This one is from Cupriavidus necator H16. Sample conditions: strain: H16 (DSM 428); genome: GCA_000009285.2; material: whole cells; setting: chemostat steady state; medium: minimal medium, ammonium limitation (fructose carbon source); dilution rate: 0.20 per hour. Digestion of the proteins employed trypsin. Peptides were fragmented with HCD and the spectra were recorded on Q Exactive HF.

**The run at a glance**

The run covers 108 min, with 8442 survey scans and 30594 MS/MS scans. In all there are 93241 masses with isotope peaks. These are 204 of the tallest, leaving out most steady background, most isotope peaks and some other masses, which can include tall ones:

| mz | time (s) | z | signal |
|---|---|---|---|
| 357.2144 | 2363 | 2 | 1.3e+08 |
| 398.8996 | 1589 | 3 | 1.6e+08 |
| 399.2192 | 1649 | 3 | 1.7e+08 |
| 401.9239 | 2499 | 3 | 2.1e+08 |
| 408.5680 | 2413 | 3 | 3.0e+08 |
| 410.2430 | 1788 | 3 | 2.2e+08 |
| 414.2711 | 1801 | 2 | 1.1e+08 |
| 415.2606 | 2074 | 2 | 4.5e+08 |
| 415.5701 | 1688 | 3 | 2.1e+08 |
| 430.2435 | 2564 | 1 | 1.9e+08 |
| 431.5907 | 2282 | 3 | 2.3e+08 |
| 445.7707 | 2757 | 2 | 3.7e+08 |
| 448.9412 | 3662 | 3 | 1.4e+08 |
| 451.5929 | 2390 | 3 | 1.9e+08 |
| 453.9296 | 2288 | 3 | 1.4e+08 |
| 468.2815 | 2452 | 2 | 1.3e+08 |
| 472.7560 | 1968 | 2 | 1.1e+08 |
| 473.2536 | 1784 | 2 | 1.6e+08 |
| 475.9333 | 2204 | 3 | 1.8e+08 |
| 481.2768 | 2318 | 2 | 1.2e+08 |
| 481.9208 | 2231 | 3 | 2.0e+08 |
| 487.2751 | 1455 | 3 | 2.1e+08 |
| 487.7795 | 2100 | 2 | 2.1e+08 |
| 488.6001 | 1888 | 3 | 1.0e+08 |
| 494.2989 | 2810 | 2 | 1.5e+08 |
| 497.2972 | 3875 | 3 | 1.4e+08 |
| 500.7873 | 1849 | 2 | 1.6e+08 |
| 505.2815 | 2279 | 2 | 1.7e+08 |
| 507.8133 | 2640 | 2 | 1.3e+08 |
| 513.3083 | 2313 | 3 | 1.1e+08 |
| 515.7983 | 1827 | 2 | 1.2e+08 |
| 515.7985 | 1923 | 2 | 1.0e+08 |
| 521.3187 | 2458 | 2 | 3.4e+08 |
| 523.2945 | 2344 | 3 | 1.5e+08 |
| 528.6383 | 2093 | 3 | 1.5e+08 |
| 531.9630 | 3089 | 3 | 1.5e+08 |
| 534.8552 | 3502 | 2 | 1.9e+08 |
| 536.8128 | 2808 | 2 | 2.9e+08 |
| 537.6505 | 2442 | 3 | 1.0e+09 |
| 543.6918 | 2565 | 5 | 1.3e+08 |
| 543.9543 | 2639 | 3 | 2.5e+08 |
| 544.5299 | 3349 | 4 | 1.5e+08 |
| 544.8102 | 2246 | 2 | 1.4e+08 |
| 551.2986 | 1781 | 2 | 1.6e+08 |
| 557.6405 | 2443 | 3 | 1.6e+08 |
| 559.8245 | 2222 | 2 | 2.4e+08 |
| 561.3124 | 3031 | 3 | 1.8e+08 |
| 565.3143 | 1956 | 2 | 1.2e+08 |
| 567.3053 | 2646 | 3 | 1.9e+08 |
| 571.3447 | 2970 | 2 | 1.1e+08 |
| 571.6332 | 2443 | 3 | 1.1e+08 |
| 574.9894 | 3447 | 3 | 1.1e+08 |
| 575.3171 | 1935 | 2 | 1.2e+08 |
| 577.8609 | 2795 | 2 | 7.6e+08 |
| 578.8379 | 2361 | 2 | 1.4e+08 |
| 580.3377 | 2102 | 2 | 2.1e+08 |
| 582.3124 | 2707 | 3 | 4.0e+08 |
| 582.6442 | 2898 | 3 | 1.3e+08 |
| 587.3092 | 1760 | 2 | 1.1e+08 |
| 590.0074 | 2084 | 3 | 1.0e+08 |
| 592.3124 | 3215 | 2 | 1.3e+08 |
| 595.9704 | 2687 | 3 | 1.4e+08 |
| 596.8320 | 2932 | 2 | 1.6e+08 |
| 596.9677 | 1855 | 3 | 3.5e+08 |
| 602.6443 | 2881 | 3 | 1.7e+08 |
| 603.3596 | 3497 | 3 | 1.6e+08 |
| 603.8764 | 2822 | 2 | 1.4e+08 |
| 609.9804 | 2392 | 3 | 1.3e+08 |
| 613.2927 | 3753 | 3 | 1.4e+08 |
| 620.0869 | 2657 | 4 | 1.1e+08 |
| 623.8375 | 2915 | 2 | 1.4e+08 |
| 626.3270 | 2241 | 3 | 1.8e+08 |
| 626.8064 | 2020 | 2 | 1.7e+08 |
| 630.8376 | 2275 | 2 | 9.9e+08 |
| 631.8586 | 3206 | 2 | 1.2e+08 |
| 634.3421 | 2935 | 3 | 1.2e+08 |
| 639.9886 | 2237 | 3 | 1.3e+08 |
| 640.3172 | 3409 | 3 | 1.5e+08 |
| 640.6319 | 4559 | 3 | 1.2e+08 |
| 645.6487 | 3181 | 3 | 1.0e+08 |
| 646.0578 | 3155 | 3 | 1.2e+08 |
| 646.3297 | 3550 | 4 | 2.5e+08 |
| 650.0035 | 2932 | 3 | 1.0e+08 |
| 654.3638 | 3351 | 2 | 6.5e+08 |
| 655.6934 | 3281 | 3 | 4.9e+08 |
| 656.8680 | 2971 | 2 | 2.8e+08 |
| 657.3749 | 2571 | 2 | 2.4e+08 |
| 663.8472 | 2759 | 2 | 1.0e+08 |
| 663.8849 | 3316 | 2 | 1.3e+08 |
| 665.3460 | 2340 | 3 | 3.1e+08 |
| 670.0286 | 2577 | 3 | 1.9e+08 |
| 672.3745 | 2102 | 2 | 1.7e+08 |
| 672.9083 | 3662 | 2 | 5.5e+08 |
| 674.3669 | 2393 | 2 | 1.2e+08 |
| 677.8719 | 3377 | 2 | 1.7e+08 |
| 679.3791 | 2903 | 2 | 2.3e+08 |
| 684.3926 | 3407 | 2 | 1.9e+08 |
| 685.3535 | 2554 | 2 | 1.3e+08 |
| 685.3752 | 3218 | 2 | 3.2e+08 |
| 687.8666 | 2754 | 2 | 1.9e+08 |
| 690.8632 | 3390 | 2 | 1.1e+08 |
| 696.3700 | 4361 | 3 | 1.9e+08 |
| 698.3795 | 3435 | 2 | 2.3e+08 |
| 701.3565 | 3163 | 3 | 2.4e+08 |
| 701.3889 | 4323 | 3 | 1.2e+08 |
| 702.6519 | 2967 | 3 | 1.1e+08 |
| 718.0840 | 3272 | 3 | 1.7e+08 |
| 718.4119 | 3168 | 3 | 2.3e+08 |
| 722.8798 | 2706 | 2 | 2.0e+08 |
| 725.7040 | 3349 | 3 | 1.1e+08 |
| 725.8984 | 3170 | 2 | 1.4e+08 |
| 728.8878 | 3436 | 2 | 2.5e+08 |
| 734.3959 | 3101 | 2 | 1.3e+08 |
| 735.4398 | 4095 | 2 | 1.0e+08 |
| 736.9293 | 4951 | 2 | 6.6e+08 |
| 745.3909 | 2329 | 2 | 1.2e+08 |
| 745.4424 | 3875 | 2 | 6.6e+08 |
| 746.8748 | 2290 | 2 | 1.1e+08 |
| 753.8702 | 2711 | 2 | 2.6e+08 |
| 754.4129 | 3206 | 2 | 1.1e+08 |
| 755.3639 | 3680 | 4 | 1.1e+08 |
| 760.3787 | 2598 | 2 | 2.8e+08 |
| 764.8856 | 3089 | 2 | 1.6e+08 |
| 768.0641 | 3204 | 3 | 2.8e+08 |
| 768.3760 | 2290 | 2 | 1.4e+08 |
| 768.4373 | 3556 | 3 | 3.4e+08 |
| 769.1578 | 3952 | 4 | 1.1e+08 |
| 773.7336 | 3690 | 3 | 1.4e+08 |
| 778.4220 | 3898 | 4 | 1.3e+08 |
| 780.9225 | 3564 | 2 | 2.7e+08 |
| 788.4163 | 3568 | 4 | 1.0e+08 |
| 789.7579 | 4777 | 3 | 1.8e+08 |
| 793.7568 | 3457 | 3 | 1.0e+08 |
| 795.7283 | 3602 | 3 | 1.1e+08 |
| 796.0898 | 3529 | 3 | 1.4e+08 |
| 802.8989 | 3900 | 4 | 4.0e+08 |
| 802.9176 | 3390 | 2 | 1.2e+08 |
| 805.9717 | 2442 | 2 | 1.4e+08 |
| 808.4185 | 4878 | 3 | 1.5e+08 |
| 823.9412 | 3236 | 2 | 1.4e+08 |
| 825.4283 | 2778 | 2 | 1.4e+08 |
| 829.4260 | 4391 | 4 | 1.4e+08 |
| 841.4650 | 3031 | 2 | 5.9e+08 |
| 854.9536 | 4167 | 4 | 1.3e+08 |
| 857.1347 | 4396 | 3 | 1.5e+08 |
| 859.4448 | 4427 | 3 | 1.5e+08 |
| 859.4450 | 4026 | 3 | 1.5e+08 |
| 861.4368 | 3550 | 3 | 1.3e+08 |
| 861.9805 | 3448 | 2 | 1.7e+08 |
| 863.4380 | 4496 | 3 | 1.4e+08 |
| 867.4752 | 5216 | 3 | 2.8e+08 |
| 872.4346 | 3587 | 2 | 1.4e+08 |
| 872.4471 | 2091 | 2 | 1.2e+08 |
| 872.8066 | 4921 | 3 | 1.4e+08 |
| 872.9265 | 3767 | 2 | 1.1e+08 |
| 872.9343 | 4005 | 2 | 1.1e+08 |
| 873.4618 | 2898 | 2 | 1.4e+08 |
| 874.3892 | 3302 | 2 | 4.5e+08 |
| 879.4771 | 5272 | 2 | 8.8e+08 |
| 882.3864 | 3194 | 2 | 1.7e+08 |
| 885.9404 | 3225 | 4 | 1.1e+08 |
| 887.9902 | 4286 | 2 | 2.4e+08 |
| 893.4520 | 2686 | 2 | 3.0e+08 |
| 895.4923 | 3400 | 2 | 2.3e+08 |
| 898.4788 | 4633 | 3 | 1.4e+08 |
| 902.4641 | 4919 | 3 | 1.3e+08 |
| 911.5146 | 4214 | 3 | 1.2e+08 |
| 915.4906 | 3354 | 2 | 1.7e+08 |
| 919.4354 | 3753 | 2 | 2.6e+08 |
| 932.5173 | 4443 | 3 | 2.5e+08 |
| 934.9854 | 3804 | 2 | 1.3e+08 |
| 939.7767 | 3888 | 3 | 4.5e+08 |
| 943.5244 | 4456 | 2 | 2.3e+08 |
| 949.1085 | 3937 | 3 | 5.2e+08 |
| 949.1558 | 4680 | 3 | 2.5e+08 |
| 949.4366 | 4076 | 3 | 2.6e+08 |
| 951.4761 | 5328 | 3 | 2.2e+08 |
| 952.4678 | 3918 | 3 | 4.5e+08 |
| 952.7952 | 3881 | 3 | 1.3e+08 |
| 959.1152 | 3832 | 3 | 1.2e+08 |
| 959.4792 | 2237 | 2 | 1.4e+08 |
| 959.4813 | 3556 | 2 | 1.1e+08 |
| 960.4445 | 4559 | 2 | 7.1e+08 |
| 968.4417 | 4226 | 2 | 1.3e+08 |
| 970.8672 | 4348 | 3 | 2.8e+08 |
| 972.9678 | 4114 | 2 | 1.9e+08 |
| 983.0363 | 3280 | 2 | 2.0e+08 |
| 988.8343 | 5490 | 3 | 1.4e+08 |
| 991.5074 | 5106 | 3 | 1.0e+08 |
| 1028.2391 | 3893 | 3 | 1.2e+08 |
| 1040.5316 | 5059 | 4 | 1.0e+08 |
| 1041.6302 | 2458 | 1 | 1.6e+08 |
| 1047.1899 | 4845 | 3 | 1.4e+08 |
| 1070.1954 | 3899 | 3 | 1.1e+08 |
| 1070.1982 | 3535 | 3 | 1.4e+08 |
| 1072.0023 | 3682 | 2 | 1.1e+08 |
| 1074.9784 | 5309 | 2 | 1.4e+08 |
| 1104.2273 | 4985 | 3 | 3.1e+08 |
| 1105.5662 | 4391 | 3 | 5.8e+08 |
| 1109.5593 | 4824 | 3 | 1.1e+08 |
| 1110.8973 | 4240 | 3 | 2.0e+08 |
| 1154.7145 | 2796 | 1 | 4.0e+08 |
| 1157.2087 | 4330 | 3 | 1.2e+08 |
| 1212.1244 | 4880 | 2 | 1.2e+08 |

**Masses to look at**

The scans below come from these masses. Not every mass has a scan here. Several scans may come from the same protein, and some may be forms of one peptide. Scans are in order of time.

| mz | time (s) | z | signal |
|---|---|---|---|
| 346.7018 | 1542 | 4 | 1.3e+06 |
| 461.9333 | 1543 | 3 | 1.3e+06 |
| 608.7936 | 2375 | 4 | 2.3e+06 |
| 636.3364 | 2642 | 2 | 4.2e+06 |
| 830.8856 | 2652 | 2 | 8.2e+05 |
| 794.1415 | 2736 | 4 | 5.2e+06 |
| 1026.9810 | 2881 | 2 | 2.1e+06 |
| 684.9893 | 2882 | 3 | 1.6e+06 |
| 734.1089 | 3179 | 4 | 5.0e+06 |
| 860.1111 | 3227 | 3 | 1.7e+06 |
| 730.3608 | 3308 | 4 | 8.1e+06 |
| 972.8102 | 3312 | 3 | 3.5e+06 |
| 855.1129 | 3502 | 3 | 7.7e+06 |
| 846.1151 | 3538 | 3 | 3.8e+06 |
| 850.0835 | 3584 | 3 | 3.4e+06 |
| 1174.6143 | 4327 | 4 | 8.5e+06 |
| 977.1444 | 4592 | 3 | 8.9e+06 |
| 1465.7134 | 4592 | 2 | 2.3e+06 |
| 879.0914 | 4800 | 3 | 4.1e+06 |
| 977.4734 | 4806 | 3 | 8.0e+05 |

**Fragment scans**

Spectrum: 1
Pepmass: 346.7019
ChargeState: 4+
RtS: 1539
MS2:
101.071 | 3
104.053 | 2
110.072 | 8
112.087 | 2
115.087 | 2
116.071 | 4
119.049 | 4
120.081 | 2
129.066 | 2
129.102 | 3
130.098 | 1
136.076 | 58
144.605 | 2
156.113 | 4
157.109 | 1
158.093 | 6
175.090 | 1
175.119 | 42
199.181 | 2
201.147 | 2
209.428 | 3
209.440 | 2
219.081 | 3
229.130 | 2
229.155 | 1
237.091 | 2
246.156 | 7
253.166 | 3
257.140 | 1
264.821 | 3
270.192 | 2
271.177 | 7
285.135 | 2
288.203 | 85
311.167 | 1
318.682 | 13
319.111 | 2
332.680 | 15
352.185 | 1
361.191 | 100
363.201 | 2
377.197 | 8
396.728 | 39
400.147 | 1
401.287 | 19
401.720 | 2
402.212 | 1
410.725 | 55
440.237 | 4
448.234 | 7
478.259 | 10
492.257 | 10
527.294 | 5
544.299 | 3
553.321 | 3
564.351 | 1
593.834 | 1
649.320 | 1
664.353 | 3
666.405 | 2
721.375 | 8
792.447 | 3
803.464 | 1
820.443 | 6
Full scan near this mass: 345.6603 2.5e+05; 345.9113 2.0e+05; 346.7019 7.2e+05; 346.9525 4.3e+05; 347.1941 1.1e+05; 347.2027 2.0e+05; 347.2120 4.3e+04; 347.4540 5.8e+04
Matched peaks:
y1: 175.119
y2: 288.203
y2++: 144.605
y3: 401.287
y3++: 201.147
y4: 564.351
b2: 270.192
b4: 527.294
b5: 664.353
b5++: 332.680
b6: 721.375
b6++: 361.191
b7: 820.443
b7++: 410.725
b8++: 492.257
y1-H2O: 157.109
y1-NH3: 158.093
y2-NH3: 271.177
b2-NH3: 253.166
b6-H2O++: 352.185
b7-H2O++: 401.720
b7-NH3++: 402.212
a7: 792.447
imm. Q: 101.071
imm. H: 110.072
imm. R-NH3: 112.087
imm. Y: 136.076
Sequence: LREQHGVYLLR
Posterior probability: 0.99

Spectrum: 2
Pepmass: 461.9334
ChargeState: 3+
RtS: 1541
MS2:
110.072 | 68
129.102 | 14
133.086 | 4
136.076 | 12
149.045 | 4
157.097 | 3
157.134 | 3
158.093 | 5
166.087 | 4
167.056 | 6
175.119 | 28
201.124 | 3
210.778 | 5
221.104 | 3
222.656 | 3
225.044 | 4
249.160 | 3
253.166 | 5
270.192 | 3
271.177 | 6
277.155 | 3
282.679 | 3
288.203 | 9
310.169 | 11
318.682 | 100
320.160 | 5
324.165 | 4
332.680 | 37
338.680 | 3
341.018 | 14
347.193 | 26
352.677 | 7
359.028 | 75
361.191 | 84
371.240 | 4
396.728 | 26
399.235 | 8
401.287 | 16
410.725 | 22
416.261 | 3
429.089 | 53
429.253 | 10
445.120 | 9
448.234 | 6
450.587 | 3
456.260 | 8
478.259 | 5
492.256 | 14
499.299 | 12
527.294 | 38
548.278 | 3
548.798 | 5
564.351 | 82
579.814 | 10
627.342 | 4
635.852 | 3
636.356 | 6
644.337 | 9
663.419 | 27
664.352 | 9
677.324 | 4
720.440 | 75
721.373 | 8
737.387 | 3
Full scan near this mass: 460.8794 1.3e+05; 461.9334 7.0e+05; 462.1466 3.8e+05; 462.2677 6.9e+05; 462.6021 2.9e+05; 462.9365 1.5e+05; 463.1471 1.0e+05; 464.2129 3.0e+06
The same neutral mass as scan 1, in a different charge state and at about the same time. The peaks in common include scan 1's b6, b6++, b7++, b8++, y1, y2, y3 and y4.
Matched peaks:
y1: 175.119
y2: 288.203
y3: 401.287
y4: 564.351
y4++: 282.679
y5: 663.419
y6: 720.440
y7++: 429.253
y10++: 635.852
b2: 270.192
b3: 399.235
b4: 527.294
b5: 664.352
b5++: 332.680
b6: 721.373
b6++: 361.191
b7++: 410.725
b8++: 492.256
b9++: 548.798
y1-NH3: 158.093
y2-NH3: 271.177
y10-NH3++: 627.342
b2-NH3: 253.166
b5-NH3++: 324.165
b6-NH3++: 352.677
a3: 371.240
a4: 499.299
a5: 636.356
precursor-NH3+++: 456.260
internal GV-CO: 129.102
internal GV: 157.097
internal YL-CO: 249.160
internal YL: 277.155
internal GVY: 320.160
imm. H: 110.072
imm. Y: 136.076
Sequence: LREQHGVYLLR
Posterior probability: 0.99

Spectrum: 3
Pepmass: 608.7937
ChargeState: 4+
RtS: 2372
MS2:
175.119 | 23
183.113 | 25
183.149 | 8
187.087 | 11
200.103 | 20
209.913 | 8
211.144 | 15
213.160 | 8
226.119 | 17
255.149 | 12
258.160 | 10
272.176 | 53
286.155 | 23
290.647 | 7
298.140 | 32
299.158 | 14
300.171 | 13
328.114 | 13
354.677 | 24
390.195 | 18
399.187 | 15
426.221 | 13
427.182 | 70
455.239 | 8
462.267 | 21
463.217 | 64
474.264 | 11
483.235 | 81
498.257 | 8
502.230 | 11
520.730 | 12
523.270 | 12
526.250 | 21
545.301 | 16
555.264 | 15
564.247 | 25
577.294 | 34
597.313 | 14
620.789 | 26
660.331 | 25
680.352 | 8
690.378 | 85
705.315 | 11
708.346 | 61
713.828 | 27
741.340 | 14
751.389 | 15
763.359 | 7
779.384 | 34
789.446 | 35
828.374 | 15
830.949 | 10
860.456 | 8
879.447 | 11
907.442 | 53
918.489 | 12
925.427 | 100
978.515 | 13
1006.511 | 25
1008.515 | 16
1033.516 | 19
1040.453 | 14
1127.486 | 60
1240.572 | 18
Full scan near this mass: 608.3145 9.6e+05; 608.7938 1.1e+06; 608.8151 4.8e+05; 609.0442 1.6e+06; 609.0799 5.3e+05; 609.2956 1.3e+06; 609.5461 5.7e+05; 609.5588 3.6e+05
Matched peaks:
y1: 175.119
y3: 426.221
y4: 555.264
y5: 741.340
y6: 828.374
y7: 925.427
y7++: 463.217
y8: 1040.453
y8++: 520.730
y9: 1127.486
y9++: 564.247
y10: 1240.572
y10++: 620.789
y11++: 713.828
y12++: 763.359
b3: 483.235
b4++: 290.647
b5: 708.346
b5++: 354.677
b6: 779.384
b6++: 390.195
b7: 907.442
b8: 1006.511
y11-NH3++: 705.315
a3: 455.239
a5: 680.352
a6: 751.389
a7: 879.447
a8: 978.515
internal QA: 200.103
internal PQ: 226.119
internal VW-CO: 258.160
internal WI-CO: 272.176
internal VW: 286.155
internal WI: 300.171
internal WISD: 502.230
Sequence: RYYPQAQVWISDPSWENHR
Posterior probability: 0.99

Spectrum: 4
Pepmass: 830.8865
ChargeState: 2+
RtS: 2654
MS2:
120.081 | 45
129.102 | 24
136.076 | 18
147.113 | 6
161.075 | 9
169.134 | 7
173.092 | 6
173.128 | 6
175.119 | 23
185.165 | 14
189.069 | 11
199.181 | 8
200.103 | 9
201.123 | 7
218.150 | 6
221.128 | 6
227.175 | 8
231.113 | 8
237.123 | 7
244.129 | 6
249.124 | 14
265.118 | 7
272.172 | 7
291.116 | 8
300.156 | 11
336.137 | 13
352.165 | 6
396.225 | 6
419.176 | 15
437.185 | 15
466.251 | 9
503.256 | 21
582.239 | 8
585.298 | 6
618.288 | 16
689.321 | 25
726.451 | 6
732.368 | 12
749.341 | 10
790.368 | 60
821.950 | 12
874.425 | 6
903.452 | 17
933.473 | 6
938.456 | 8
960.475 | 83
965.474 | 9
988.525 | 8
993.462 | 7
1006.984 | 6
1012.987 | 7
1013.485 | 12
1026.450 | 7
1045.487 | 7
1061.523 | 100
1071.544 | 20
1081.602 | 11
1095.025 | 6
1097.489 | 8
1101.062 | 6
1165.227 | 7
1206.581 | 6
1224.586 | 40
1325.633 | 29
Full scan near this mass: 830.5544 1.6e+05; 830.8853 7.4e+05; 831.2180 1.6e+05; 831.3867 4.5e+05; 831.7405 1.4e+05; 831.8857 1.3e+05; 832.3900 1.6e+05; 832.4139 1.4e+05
Matched peaks:
y1: 175.119
y4: 503.256
y5: 618.288
y6: 689.321
y7: 790.368
y8: 903.452
y9: 960.475
y10: 1061.523
y11: 1224.586
y12: 1325.633
b2: 189.069
b3: 336.137
b4: 437.185
y11-H2O: 1206.581
b4-H2O: 419.176
b5-H2O: 582.239
a2: 161.075
internal TA: 173.092
internal QA: 200.103
internal FT-CO: 221.128
internal FT-H2O: 231.113
internal TY-CO: 237.123
internal FT: 249.124
internal TY: 265.118
imm. F: 120.081
imm. Y: 136.076
Sequence: GMFTYTGLTADQAER
Posterior probability: 0.99

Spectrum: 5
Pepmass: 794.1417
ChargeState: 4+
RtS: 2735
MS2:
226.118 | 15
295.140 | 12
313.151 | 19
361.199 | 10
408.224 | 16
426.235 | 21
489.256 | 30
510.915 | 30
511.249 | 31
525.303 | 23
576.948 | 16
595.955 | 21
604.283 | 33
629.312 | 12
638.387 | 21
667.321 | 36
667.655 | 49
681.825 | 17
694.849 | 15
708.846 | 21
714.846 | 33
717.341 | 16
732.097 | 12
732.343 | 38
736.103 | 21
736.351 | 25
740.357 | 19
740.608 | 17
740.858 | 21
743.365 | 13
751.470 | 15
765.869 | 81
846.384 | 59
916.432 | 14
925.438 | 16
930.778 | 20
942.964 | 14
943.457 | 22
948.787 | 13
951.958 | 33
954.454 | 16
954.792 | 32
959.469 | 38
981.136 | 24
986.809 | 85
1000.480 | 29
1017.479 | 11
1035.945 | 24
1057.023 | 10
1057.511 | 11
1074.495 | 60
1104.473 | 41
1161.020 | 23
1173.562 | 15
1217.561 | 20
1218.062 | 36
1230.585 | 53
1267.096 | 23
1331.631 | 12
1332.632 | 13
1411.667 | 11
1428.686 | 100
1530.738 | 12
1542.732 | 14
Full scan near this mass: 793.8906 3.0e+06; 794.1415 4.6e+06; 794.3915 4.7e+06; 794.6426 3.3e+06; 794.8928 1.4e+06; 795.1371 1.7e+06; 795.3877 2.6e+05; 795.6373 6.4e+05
Matched peaks:
y2: 361.199
y3: 489.256
y4: 604.283
y5: 732.343
y6: 846.384
y7: 959.469
y8: 1074.495
y9: 1173.562
y10: 1230.585
y11: 1331.631
y12: 1428.686
y12++: 714.846
y13: 1542.732
y17++: 1035.945
y18++: 1104.473
y19++: 1161.020
y20++: 1217.561
y21++: 1267.096
y24+++: 930.778
y25+++: 954.454
y26+++: 986.809
y26++++: 740.357
y12-NH3: 1411.667
internal PAG: 226.118
internal NPT-H2O: 295.140
internal NPT: 313.151
internal PAGSI: 426.235
internal PAGSIV: 525.303
y26++++ isotope: 740.608
y26++++ 2nd isotope: 740.858
y25+++ isotope: 954.792
y20++ isotope: 1218.062
y11 isotope: 1332.632
Sequence: TIPAGSIVLLHAC(+57.02)C(+57.02)HNPTGVDLNQDQWR via the M+1 peak
Posterior probability: 0.99

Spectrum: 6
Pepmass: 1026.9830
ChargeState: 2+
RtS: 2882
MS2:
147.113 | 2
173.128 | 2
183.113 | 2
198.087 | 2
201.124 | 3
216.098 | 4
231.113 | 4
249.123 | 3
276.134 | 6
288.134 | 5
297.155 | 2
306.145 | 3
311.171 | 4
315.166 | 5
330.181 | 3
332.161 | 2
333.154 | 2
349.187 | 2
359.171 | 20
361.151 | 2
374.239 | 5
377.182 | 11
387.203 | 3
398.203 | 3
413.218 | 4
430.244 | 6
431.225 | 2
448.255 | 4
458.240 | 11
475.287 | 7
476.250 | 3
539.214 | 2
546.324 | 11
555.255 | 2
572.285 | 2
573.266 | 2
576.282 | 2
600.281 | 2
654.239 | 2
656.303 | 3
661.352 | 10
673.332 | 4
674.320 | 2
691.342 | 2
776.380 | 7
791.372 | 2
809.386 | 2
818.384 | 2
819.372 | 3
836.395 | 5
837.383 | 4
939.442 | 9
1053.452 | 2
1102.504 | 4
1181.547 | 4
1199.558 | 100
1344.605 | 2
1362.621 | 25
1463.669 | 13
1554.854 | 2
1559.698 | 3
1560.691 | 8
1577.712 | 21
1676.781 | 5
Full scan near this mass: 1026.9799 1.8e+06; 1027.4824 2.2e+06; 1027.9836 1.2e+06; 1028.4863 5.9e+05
Matched peaks:
y1: 147.113
y4: 374.239
y5: 475.287
y6: 546.324
y7: 661.352
y8: 776.380
y9: 939.442
y10: 1102.504
y11: 1199.558
y11++: 600.281
y12: 1362.621
y13: 1463.669
y14: 1577.712
y15: 1676.781
b3: 276.134
b4: 377.182
b5: 476.250
b7: 691.342
y11-H2O: 1181.547
y12-H2O: 1344.605
y14-H2O: 1559.698
b4-H2O: 359.171
b5-H2O: 458.240
b6-H2O: 572.285
b6-NH3: 573.266
b7-H2O: 673.332
b7-NH3: 674.320
b8-H2O: 836.395
b8-NH3: 837.383
a4: 349.187
a5: 448.255
internal TV-CO: 173.128
internal TV-H2O: 183.113
internal NT-H2O: 198.087
internal TV: 201.124
internal NT: 216.098
internal FT-H2O: 231.113
internal FT: 249.123
internal GFT-H2O: 288.134
internal TVN-H2O: 297.155
internal GFT: 306.145
internal TVN: 315.166
internal PYYD: 539.214
internal PYYDD: 654.239
Sequence: AGFTVNTYPYYDDATGGLK
Posterior probability: 0.99

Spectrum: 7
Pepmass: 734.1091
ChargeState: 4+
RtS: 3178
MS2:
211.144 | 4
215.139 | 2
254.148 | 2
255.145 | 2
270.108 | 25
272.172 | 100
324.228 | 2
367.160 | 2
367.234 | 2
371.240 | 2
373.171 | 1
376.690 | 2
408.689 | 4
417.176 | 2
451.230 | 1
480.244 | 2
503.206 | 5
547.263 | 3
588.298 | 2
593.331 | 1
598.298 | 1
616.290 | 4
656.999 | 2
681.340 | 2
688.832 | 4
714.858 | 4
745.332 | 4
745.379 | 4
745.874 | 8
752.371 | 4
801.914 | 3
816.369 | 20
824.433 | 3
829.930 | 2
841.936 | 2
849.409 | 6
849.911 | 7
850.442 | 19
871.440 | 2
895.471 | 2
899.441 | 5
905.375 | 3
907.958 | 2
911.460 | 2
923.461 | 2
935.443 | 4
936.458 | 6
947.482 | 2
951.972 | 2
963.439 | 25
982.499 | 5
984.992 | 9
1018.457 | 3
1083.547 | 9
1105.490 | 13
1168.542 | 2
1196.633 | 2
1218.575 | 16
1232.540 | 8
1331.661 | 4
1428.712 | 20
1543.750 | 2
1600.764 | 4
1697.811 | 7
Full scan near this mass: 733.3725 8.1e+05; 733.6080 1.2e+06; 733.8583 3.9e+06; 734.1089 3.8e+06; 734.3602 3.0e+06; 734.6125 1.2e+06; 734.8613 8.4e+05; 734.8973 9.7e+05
Matched peaks:
y2: 272.172
y11++: 688.832
y12++: 745.379
y13++: 801.914
y14++: 850.442
y15++: 907.958
y16++: 936.458
y17++: 984.992
y17+++: 656.999
b4: 503.206
b5: 616.290
b6: 745.332
b6++: 373.171
b7: 816.369
b7++: 408.689
b8: 963.439
b11: 1232.540
y2-NH3: 255.145
y14-NH3++: 841.936
y15-NH3++: 899.441
b6-CH4SO: 681.340
b7-CH4SO: 752.371
b11-CH4SO: 1168.542
a5: 588.298
a8: 935.443
internal PI: 211.144
internal PGD: 270.108
internal PIL: 324.228
internal PGDP: 367.160
internal FPGD: 417.176
internal AHIE: 451.230
internal PGDPI: 480.244
internal DFQR: 547.263
internal PGDPIL: 593.331
y12++ isotope: 745.874
Sequence: M(+15.99)FAHIEAFPGDPILSLNEDFQRDPR via the M+2 peak
Posterior probability: 0.99

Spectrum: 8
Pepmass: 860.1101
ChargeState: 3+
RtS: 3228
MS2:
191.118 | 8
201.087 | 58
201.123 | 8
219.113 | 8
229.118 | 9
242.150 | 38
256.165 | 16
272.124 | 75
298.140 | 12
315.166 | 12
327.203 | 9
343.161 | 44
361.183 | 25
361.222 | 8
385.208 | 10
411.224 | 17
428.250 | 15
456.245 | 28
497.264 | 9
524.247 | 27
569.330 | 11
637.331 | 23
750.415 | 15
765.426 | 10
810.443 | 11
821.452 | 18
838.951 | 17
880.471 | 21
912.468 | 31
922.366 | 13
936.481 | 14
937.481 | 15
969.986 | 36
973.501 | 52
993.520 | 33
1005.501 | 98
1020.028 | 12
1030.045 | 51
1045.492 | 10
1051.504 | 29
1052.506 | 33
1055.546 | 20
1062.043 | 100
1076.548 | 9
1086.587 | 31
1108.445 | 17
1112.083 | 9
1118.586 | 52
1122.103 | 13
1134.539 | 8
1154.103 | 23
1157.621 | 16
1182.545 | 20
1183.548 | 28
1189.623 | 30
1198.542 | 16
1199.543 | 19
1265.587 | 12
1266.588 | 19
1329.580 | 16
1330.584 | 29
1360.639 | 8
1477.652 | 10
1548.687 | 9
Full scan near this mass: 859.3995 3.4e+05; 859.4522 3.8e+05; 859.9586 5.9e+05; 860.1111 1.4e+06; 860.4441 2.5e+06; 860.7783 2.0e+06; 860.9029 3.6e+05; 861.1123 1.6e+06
Matched peaks:
y7: 765.426
y9: 993.520
y9++: 497.264
y14++: 810.443
y15++: 838.951
y16++: 912.468
y17++: 969.986
y18++: 1005.501
y19++: 1062.043
y20++: 1118.586
y21++: 1154.103
y22++: 1189.623
b2: 201.087
b3: 272.124
b4: 343.161
b5: 456.245
b6: 569.330
y16-CH4SO++: 880.471
y18-CH4SO++: 973.501
y19-CH4SO++: 1030.045
y20-CH4SO++: 1086.587
y21-CH4SO++: 1122.103
y22-CH4SO++: 1157.621
b21-H2O++: 1076.548
a4: 315.166
a5: 428.250
internal AAL: 256.165
internal EAAL: 385.208
Sequence: AEAALLADM(+15.99)GPRPYLPMSGLVAYR
Posterior probability: 0.90
Another precursor seems to contribute: AVAFM(+15.99)MDDALLYGER (2+, m/z 859.40): b3 242.150, y3 361.183, y4 524.247, y5 637.331, y6 750.415, y7 821.452, y8 936.481, y9 1051.504, y10 1182.545, y11 1329.580

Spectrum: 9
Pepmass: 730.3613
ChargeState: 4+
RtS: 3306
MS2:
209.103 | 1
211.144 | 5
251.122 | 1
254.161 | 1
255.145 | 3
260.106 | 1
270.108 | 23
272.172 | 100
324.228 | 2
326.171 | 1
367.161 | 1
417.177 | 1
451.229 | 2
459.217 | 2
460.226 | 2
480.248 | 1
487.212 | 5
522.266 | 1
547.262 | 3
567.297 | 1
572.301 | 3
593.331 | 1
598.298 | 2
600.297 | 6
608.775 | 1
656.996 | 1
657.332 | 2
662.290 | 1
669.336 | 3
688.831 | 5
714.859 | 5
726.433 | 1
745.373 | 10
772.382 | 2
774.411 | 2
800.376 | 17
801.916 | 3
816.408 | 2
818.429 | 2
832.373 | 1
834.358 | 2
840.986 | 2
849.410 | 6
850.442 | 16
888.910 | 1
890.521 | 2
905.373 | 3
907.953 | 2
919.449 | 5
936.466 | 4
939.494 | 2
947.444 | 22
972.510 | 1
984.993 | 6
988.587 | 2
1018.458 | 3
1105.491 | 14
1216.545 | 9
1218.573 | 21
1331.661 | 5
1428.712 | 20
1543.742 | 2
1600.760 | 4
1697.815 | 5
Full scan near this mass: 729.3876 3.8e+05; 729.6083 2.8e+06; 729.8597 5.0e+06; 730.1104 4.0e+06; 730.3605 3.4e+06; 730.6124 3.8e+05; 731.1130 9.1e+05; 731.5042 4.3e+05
Matched peaks:
y2: 272.172
y6: 818.429
y11++: 688.831
y12++: 745.373
y13++: 801.916
y14++: 850.442
y14+++: 567.297
y15++: 907.953
y16++: 936.466
y17++: 984.993
y17+++: 656.996
b4: 487.212
b5: 600.297
b7: 800.376
b8: 947.444
b11: 1216.545
b11++: 608.775
y2-H2O: 254.161
y2-NH3: 255.145
a2: 251.122
a4: 459.217
a5: 572.301
a7: 772.382
a8: 919.449
internal AH: 209.103
internal PI: 211.144
internal PGD: 270.108
internal PIL: 324.228
internal DPI: 326.171
internal PGDP: 367.161
internal FPGD: 417.177
internal AHIE: 451.229
internal PGDPI: 480.248
internal DFQR: 547.262
internal PGDPIL: 593.331
y17+++ isotope: 657.332
Sequence: MFAHIEAFPGDPILSLNEDFQRDPR via the M+3 peak
Posterior probability: 0.99

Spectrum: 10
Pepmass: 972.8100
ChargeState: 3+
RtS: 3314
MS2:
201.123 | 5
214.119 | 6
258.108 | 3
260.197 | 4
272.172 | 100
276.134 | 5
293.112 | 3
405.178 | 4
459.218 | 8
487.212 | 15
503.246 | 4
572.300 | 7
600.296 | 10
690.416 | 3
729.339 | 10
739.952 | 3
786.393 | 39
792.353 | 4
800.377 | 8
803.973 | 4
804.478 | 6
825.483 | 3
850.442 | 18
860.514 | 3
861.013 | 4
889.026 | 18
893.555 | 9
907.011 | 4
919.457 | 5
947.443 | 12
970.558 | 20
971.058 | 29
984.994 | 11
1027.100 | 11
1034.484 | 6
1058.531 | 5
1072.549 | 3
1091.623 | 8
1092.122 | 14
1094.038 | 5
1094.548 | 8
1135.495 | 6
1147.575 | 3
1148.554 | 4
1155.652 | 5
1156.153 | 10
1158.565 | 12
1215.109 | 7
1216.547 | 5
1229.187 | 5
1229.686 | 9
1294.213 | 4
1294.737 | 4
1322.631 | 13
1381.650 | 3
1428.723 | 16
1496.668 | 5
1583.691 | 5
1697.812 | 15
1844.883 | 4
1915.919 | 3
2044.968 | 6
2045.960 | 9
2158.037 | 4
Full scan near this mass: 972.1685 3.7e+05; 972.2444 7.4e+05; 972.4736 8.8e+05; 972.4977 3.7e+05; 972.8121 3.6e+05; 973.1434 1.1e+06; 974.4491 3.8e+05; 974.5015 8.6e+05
Matched peaks:
y2: 272.172
y14++: 850.442
y17++: 984.994
y18++: 1058.531
y19++: 1094.038
y20++: 1158.565
y21++: 1215.109
b4: 487.212
b5: 600.296
b6: 729.339
b7: 800.377
b8: 947.443
b11: 1216.547
b23++: 1322.631
a4: 459.218
a5: 572.300
y19++ isotope: 1094.548
Sequence: MFAHIEAFPGDPILSLNEDFQRDPR via the M+1 peak
Posterior probability: 0.90

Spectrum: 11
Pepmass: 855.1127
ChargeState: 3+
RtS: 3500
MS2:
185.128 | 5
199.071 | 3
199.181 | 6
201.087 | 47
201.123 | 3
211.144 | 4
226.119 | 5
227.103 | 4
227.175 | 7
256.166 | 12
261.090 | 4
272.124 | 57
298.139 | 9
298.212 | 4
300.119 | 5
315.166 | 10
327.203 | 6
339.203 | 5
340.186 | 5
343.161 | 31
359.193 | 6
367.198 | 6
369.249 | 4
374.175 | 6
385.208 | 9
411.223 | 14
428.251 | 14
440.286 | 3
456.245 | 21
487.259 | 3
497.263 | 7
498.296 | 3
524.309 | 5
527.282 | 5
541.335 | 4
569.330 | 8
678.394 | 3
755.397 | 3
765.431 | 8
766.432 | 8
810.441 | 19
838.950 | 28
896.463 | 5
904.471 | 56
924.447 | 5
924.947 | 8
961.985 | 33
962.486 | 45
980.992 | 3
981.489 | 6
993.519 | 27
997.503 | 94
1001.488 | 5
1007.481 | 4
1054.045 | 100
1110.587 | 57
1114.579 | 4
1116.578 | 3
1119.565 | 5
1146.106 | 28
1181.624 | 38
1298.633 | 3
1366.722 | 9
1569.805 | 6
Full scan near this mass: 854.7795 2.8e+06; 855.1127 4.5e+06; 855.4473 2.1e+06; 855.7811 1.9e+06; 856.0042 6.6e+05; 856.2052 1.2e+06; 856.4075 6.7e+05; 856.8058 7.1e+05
Matched peaks:
y6: 678.394
y7: 765.431
y8: 896.463
y9: 993.519
y9++: 497.263
y12: 1366.722
y14++: 810.441
y15++: 838.950
y16++: 904.471
y17++: 961.985
y18++: 997.503
y19++: 1054.045
y20++: 1110.587
y21++: 1146.106
y22++: 1181.624
b2: 201.087
b3: 272.124
b4: 343.161
b5: 456.245
b6: 569.330
b8: 755.397
b15: 1569.805
a4: 315.166
a5: 428.251
a6: 541.335
internal AL: 185.128
internal LL-CO: 199.181
internal LP: 211.144
internal LL: 227.175
internal AAL: 256.166
internal ALL: 298.212
internal AALL: 369.249
internal EAAL: 385.208
y7 isotope: 766.432
y17++ isotope: 962.486
Sequence: AEAALLADMGPRPYLPMSGLVAYR via the M+1 peak
Posterior probability: 0.99

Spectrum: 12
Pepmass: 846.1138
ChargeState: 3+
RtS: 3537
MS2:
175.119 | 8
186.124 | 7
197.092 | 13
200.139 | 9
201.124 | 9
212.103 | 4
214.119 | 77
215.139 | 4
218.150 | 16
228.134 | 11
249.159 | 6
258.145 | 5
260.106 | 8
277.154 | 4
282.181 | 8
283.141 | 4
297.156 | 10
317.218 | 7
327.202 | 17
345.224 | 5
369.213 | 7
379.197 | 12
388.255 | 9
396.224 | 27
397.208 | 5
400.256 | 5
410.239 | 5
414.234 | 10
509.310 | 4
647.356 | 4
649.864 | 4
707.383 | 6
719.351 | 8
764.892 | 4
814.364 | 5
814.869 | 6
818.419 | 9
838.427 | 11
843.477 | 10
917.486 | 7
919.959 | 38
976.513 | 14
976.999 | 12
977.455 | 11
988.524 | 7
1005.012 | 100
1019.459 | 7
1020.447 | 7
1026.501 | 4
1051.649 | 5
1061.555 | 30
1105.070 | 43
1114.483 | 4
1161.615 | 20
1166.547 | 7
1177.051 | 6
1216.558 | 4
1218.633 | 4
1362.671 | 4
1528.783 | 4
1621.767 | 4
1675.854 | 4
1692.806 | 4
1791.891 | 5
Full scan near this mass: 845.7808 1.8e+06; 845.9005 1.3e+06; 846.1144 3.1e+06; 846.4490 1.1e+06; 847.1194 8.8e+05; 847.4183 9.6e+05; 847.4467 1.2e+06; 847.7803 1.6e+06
Matched peaks:
y2: 218.150
y3: 317.218
y4: 388.255
y6: 647.356
y8: 843.477
y12++: 649.864
y13++: 707.383
y14: 1528.783
y14++: 764.892
y15: 1675.854
y15++: 838.427
y16++: 919.959
y18++: 1005.012
y19++: 1061.555
y20++: 1105.070
y21++: 1161.615
y22++: 1218.633
b2: 214.119
b3: 327.202
b4: 414.234
y2-H2O: 200.139
y2-NH3: 201.124
b2-NH3: 197.092
b4-H2O: 396.224
b4-NH3: 397.208
b5-H2O: 509.310
a2: 186.124
internal NL: 228.134
internal IY-CO: 249.159
internal SIG: 258.145
internal MQ: 260.106
internal IY: 277.154
Sequence: VNLSIGIYFDDEGRLPVMQAVAK via the M+1 peak
Posterior probability: 0.99

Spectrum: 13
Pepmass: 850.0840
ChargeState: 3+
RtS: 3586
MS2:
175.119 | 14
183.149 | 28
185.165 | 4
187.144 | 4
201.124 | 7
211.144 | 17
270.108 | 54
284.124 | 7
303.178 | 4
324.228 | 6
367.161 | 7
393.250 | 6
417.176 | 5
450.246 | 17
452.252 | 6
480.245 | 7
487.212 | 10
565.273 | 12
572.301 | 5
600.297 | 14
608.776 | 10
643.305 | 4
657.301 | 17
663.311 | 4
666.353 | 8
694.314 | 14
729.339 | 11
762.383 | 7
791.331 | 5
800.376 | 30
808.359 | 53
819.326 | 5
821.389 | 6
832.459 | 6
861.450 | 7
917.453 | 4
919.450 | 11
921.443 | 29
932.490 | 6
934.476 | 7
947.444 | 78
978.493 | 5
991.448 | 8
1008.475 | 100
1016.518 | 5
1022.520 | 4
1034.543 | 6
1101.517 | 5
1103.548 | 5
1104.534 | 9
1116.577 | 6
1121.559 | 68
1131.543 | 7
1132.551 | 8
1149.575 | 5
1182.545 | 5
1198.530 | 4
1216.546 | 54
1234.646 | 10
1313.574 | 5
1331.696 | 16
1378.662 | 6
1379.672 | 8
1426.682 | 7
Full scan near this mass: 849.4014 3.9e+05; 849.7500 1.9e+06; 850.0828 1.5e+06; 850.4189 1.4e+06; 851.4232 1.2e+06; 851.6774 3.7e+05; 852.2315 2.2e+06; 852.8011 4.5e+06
Matched peaks:
y1: 175.119
y2: 303.178
y3: 450.246
y4: 565.273
y5: 694.314
y6: 808.359
y7: 921.443
y8: 1008.475
y9: 1121.559
y10: 1234.646
y11: 1331.696
y11++: 666.353
b4: 487.212
b5: 600.297
b6: 729.339
b7: 800.376
b8: 947.444
b10: 1101.517
b11: 1216.546
b11++: 608.776
b12++: 657.301
b13: 1426.682
y6-NH3: 791.331
y8-NH3: 991.448
y9-H2O: 1103.548
y9-NH3: 1104.534
b11-H2O: 1198.530
a5: 572.301
a8: 919.450
internal PI-CO: 183.149
internal LS: 201.124
internal PI: 211.144
internal PGD: 270.108
internal PIL: 324.228
internal PGDP: 367.161
internal FPGD: 417.176
internal PGDPI: 480.245
Sequence: MFAHIEAFPGDPILSLNEDFQR via the M+1 peak
Posterior probability: 0.99

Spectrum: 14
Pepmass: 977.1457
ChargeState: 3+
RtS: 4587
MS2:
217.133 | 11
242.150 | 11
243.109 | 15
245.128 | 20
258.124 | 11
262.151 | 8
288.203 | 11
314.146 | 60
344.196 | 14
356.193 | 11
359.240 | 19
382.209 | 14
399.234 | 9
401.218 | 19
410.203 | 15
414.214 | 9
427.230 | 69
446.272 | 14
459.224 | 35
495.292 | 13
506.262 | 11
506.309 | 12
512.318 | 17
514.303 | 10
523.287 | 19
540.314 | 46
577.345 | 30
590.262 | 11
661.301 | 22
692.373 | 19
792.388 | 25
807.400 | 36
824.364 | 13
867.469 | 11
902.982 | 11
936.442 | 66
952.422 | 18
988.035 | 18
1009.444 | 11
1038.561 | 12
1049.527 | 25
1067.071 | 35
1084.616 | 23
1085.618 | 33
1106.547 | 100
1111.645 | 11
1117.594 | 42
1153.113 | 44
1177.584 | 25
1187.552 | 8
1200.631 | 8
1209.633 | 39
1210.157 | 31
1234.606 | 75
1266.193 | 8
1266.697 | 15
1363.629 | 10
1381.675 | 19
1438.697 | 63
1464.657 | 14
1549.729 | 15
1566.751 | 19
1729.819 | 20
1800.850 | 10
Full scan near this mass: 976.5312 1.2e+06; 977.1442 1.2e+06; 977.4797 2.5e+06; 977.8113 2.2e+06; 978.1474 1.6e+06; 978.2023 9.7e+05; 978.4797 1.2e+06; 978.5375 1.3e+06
Matched peaks:
y2: 288.203
y3: 359.240
y4: 506.309
y5: 577.345
y6: 692.373
y7: 807.400
y8: 936.442
y9: 1049.527
y10: 1106.547
y11: 1177.584
y12: 1234.606
y13: 1381.675
y14: 1438.697
y15: 1566.751
y16: 1729.819
y17: 1800.850
b3: 314.146
b4: 427.230
b5: 540.314
y15-NH3: 1549.729
b4-NH3: 410.203
b5-NH3: 523.287
a4: 399.234
a5: 512.318
internal PF-CO: 217.133
internal QL: 242.150
internal NQ: 243.109
internal PF: 245.128
internal PFV: 344.196
internal NQL: 356.193
internal PFVD: 459.224
internal PFVDM: 590.262
internal PFVDMA: 661.301
Sequence: ANQLLPFVDMAYQGFGAGLEDDAFAIR
Posterior probability: 0.99

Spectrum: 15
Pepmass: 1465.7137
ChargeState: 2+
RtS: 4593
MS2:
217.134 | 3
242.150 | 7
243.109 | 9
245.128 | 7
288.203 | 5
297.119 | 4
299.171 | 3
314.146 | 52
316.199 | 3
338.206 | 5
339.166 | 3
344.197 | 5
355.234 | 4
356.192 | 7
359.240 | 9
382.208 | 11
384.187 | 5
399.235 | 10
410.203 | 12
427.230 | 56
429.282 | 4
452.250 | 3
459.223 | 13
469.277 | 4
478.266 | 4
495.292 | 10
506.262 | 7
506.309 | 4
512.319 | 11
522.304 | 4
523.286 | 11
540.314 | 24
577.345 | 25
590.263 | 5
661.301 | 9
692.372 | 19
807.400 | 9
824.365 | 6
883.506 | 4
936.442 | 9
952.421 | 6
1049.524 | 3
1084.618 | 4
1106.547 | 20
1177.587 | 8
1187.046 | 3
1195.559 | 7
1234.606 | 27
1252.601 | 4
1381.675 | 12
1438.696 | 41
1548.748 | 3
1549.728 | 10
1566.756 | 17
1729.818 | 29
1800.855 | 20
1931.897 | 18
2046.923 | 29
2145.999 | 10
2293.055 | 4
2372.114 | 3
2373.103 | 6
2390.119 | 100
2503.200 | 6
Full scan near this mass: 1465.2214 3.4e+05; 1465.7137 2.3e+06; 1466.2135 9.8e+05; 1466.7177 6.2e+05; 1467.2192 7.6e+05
Matched peaks:
y2: 288.203
y3: 359.240
y4: 506.309
y5: 577.345
y6: 692.372
y7: 807.400
y8: 936.442
y9: 1049.524
y10: 1106.547
y11: 1177.587
y12: 1234.606
y13: 1381.675
y14: 1438.696
y15: 1566.756
y16: 1729.818
y17: 1800.855
y18: 1931.897
y19: 2046.923
y20: 2145.999
y21: 2293.055
y22: 2390.119
y22++: 1195.559
y23: 2503.200
b3: 314.146
b4: 427.230
b5: 540.314
b8: 883.506
b14: 1548.748
y15-NH3: 1549.728
y22-H2O: 2372.114
y22-NH3: 2373.103
y22-NH3++: 1187.046
b3-NH3: 297.119
b4-NH3: 410.203
b5-H2O: 522.304
b5-NH3: 523.286
a4: 399.235
a5: 512.319
internal PF-CO: 217.134
internal QL: 242.150
internal NQ: 243.109
internal PF: 245.128
internal GAGL: 299.171
internal PFV: 344.197
internal QLL: 355.234
internal NQL: 356.192
internal PFVD: 459.223
internal NQLL: 469.277
internal PFVDM: 590.263
internal PFVDMA: 661.301
Sequence: ANQLLPFVDMAYQGFGAGLEDDAFAIR via the M+1 peak
Posterior probability: 0.99

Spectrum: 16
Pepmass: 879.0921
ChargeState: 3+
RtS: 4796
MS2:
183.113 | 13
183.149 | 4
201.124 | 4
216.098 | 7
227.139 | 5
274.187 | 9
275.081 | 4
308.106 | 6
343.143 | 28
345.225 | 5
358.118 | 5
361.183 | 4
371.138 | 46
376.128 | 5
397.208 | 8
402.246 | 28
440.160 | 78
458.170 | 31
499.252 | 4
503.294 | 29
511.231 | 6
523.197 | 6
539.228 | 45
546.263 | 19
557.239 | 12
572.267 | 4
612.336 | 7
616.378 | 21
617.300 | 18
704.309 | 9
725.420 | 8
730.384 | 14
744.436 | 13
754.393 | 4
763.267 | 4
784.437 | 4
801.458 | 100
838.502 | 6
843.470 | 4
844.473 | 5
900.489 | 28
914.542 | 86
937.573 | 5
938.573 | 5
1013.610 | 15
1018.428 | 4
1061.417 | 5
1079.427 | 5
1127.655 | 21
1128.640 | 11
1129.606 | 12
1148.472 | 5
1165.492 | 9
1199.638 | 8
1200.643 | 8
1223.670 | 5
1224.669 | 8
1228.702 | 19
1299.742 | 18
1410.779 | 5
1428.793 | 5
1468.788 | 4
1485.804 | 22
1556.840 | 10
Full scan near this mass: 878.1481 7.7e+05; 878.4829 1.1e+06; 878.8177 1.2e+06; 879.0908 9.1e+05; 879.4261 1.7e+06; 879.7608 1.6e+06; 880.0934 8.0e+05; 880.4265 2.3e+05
Matched peaks:
y2: 274.187
y3: 345.225
y4: 402.246
y5: 503.294
y6: 616.378
y7: 744.436
y8: 801.458
y9: 914.542
y10: 1013.610
y11: 1127.655
y12: 1228.702
y13: 1299.742
y14: 1428.793
y15: 1485.804
y16: 1556.840
b4: 371.138
b5: 458.170
b6: 557.239
b7: 704.309
b10: 1079.427
y8-NH3: 784.437
y14-H2O: 1410.779
y15-NH3: 1468.788
b5-H2O: 440.160
b6-H2O: 539.228
b10-H2O: 1061.417
a4: 343.143
internal LS-H2O: 183.113
internal LS: 201.124
internal NT: 216.098
internal C(+57.02)N: 275.081
internal FC(+57.02): 308.106
internal C(+57.02)NT-H2O: 358.118
internal C(+57.02)NT: 376.128
internal FC(+57.02)NT: 523.197
Sequence: C(+39.99)GGLSVFC(+57.02)NTAGEATNVLGQLTGAVR
Posterior probability: 0.70
Not ruled out: something else - 0.30

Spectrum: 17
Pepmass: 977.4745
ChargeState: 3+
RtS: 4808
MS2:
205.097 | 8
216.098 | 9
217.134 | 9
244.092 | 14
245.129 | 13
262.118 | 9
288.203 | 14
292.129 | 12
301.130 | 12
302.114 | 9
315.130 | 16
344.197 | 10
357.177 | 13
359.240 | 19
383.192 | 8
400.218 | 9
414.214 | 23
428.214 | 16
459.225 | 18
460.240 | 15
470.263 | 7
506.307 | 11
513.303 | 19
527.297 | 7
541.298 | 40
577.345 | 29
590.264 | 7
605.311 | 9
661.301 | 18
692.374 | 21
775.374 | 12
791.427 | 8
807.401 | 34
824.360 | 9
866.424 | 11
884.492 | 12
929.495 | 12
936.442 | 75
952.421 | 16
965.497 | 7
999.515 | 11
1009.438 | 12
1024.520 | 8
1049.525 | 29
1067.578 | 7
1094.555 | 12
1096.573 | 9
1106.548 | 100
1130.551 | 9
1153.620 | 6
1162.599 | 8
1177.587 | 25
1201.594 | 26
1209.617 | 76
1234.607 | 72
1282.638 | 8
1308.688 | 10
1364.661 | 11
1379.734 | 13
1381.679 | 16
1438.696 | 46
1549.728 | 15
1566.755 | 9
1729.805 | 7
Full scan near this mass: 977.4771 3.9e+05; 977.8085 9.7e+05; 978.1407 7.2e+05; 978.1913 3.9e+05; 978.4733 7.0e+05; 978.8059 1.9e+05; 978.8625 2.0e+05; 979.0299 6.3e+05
Compared with scan 14, the neutral mass is about 0.99 Da heavier. Recurring here: scan 14's y9, y10, y11, y12, y13, y14, y15 and y16. Moved by the same mass: scan 14's b3 to 315.130, b4 to 428.214, b5 to 541.298.
Matched peaks:
y2: 288.203
y3: 359.240
y4: 506.307
y5: 577.345
y6: 692.374
y7: 807.401
y8: 936.442
y9: 1049.525
y10: 1106.548
y11: 1177.587
y12: 1234.607
y13: 1381.679
y14: 1438.696
y15: 1566.755
y16: 1729.805
b3: 315.130
b4: 428.214
b5: 541.298
b8: 884.492
b9: 999.515
b10: 1130.551
b11: 1201.594
b12: 1364.661
b14: 1549.728
y15-NH3++: 775.374
a4: 400.218
a5: 513.303
internal GF: 205.097
internal N(+0.98)Q-CO: 216.098
internal PF-CO: 217.134
internal N(+0.98)Q: 244.092
internal PF: 245.129
internal GFG: 262.118
internal YQ: 292.129
internal PFV: 344.197
internal N(+0.98)QL: 357.177
internal PFVD: 459.225
internal N(+0.98)QLL: 470.263
internal PFVDM: 590.264
internal PFVDMA: 661.301
Sequence: AN(+0.98)QLLPFVDMAYQGFGAGLEDDAFAIR
Posterior probability: 0.95

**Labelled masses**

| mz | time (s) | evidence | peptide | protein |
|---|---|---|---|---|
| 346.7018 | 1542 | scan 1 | LREQHGVYLLR | tyrB2 |
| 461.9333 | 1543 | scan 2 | LREQHGVYLLR | tyrB2 |
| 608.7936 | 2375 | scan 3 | RYYPQAQVWISDPSWENHR | tyrB2 |
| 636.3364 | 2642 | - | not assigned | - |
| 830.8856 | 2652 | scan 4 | GMFTYTGLTADQAER | tyrB2 |
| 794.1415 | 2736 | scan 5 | TIPAGSIVLLHAC(+57.02)C(+57.02)HNPTGVDLNQDQWR via the M+1 peak | tyrB2 |
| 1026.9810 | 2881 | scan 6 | AGFTVNTYPYYDDATGGLK | tyrB2 |
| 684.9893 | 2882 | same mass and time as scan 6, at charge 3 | AGFTVNTYPYYDDATGGLK | tyrB2 |
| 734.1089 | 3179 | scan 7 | M(+15.99)FAHIEAFPGDPILSLNEDFQRDPR via the M+2 peak | tyrB2 |
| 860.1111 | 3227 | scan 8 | AEAALLADM(+15.99)GPRPYLPMSGLVAYR | tyrB2 |
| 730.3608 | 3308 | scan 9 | MFAHIEAFPGDPILSLNEDFQRDPR via the M+3 peak | tyrB2 |
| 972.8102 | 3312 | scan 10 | MFAHIEAFPGDPILSLNEDFQRDPR via the M+1 peak | tyrB2 |
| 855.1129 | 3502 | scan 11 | AEAALLADMGPRPYLPMSGLVAYR via the M+1 peak | tyrB2 |
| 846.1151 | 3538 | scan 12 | VNLSIGIYFDDEGRLPVMQAVAK via the M+1 peak | tyrB2 |
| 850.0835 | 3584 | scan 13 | MFAHIEAFPGDPILSLNEDFQR via the M+1 peak | tyrB2 |
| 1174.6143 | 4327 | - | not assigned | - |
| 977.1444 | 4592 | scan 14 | ANQLLPFVDMAYQGFGAGLEDDAFAIR | tyrB2 |
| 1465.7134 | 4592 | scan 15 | ANQLLPFVDMAYQGFGAGLEDDAFAIR via the M+1 peak | tyrB2 |
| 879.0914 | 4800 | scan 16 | C(+39.99)GGLSVFC(+57.02)NTAGEATNVLGQLTGAVR (uncertain) | tyrB2, if the peptide is right |
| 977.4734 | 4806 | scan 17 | AN(+0.98)QLLPFVDMAYQGFGAGLEDDAFAIR | tyrB2 |

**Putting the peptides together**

- Scans 1, 2, 3, 4, 5, 6, 7, 8, 9, 10, 11, 12, 13, 14, 15 and 17: 10 peptides of Aspartate/tyrosine/aromatic aminotransferase (tyrB2, Q0K2A2). These scans cover residues 1-25, 29-75, 116-134, 140-158, 168-195, 203-229 and 346-371 of its 398 residues. Scan 16 may belong here too.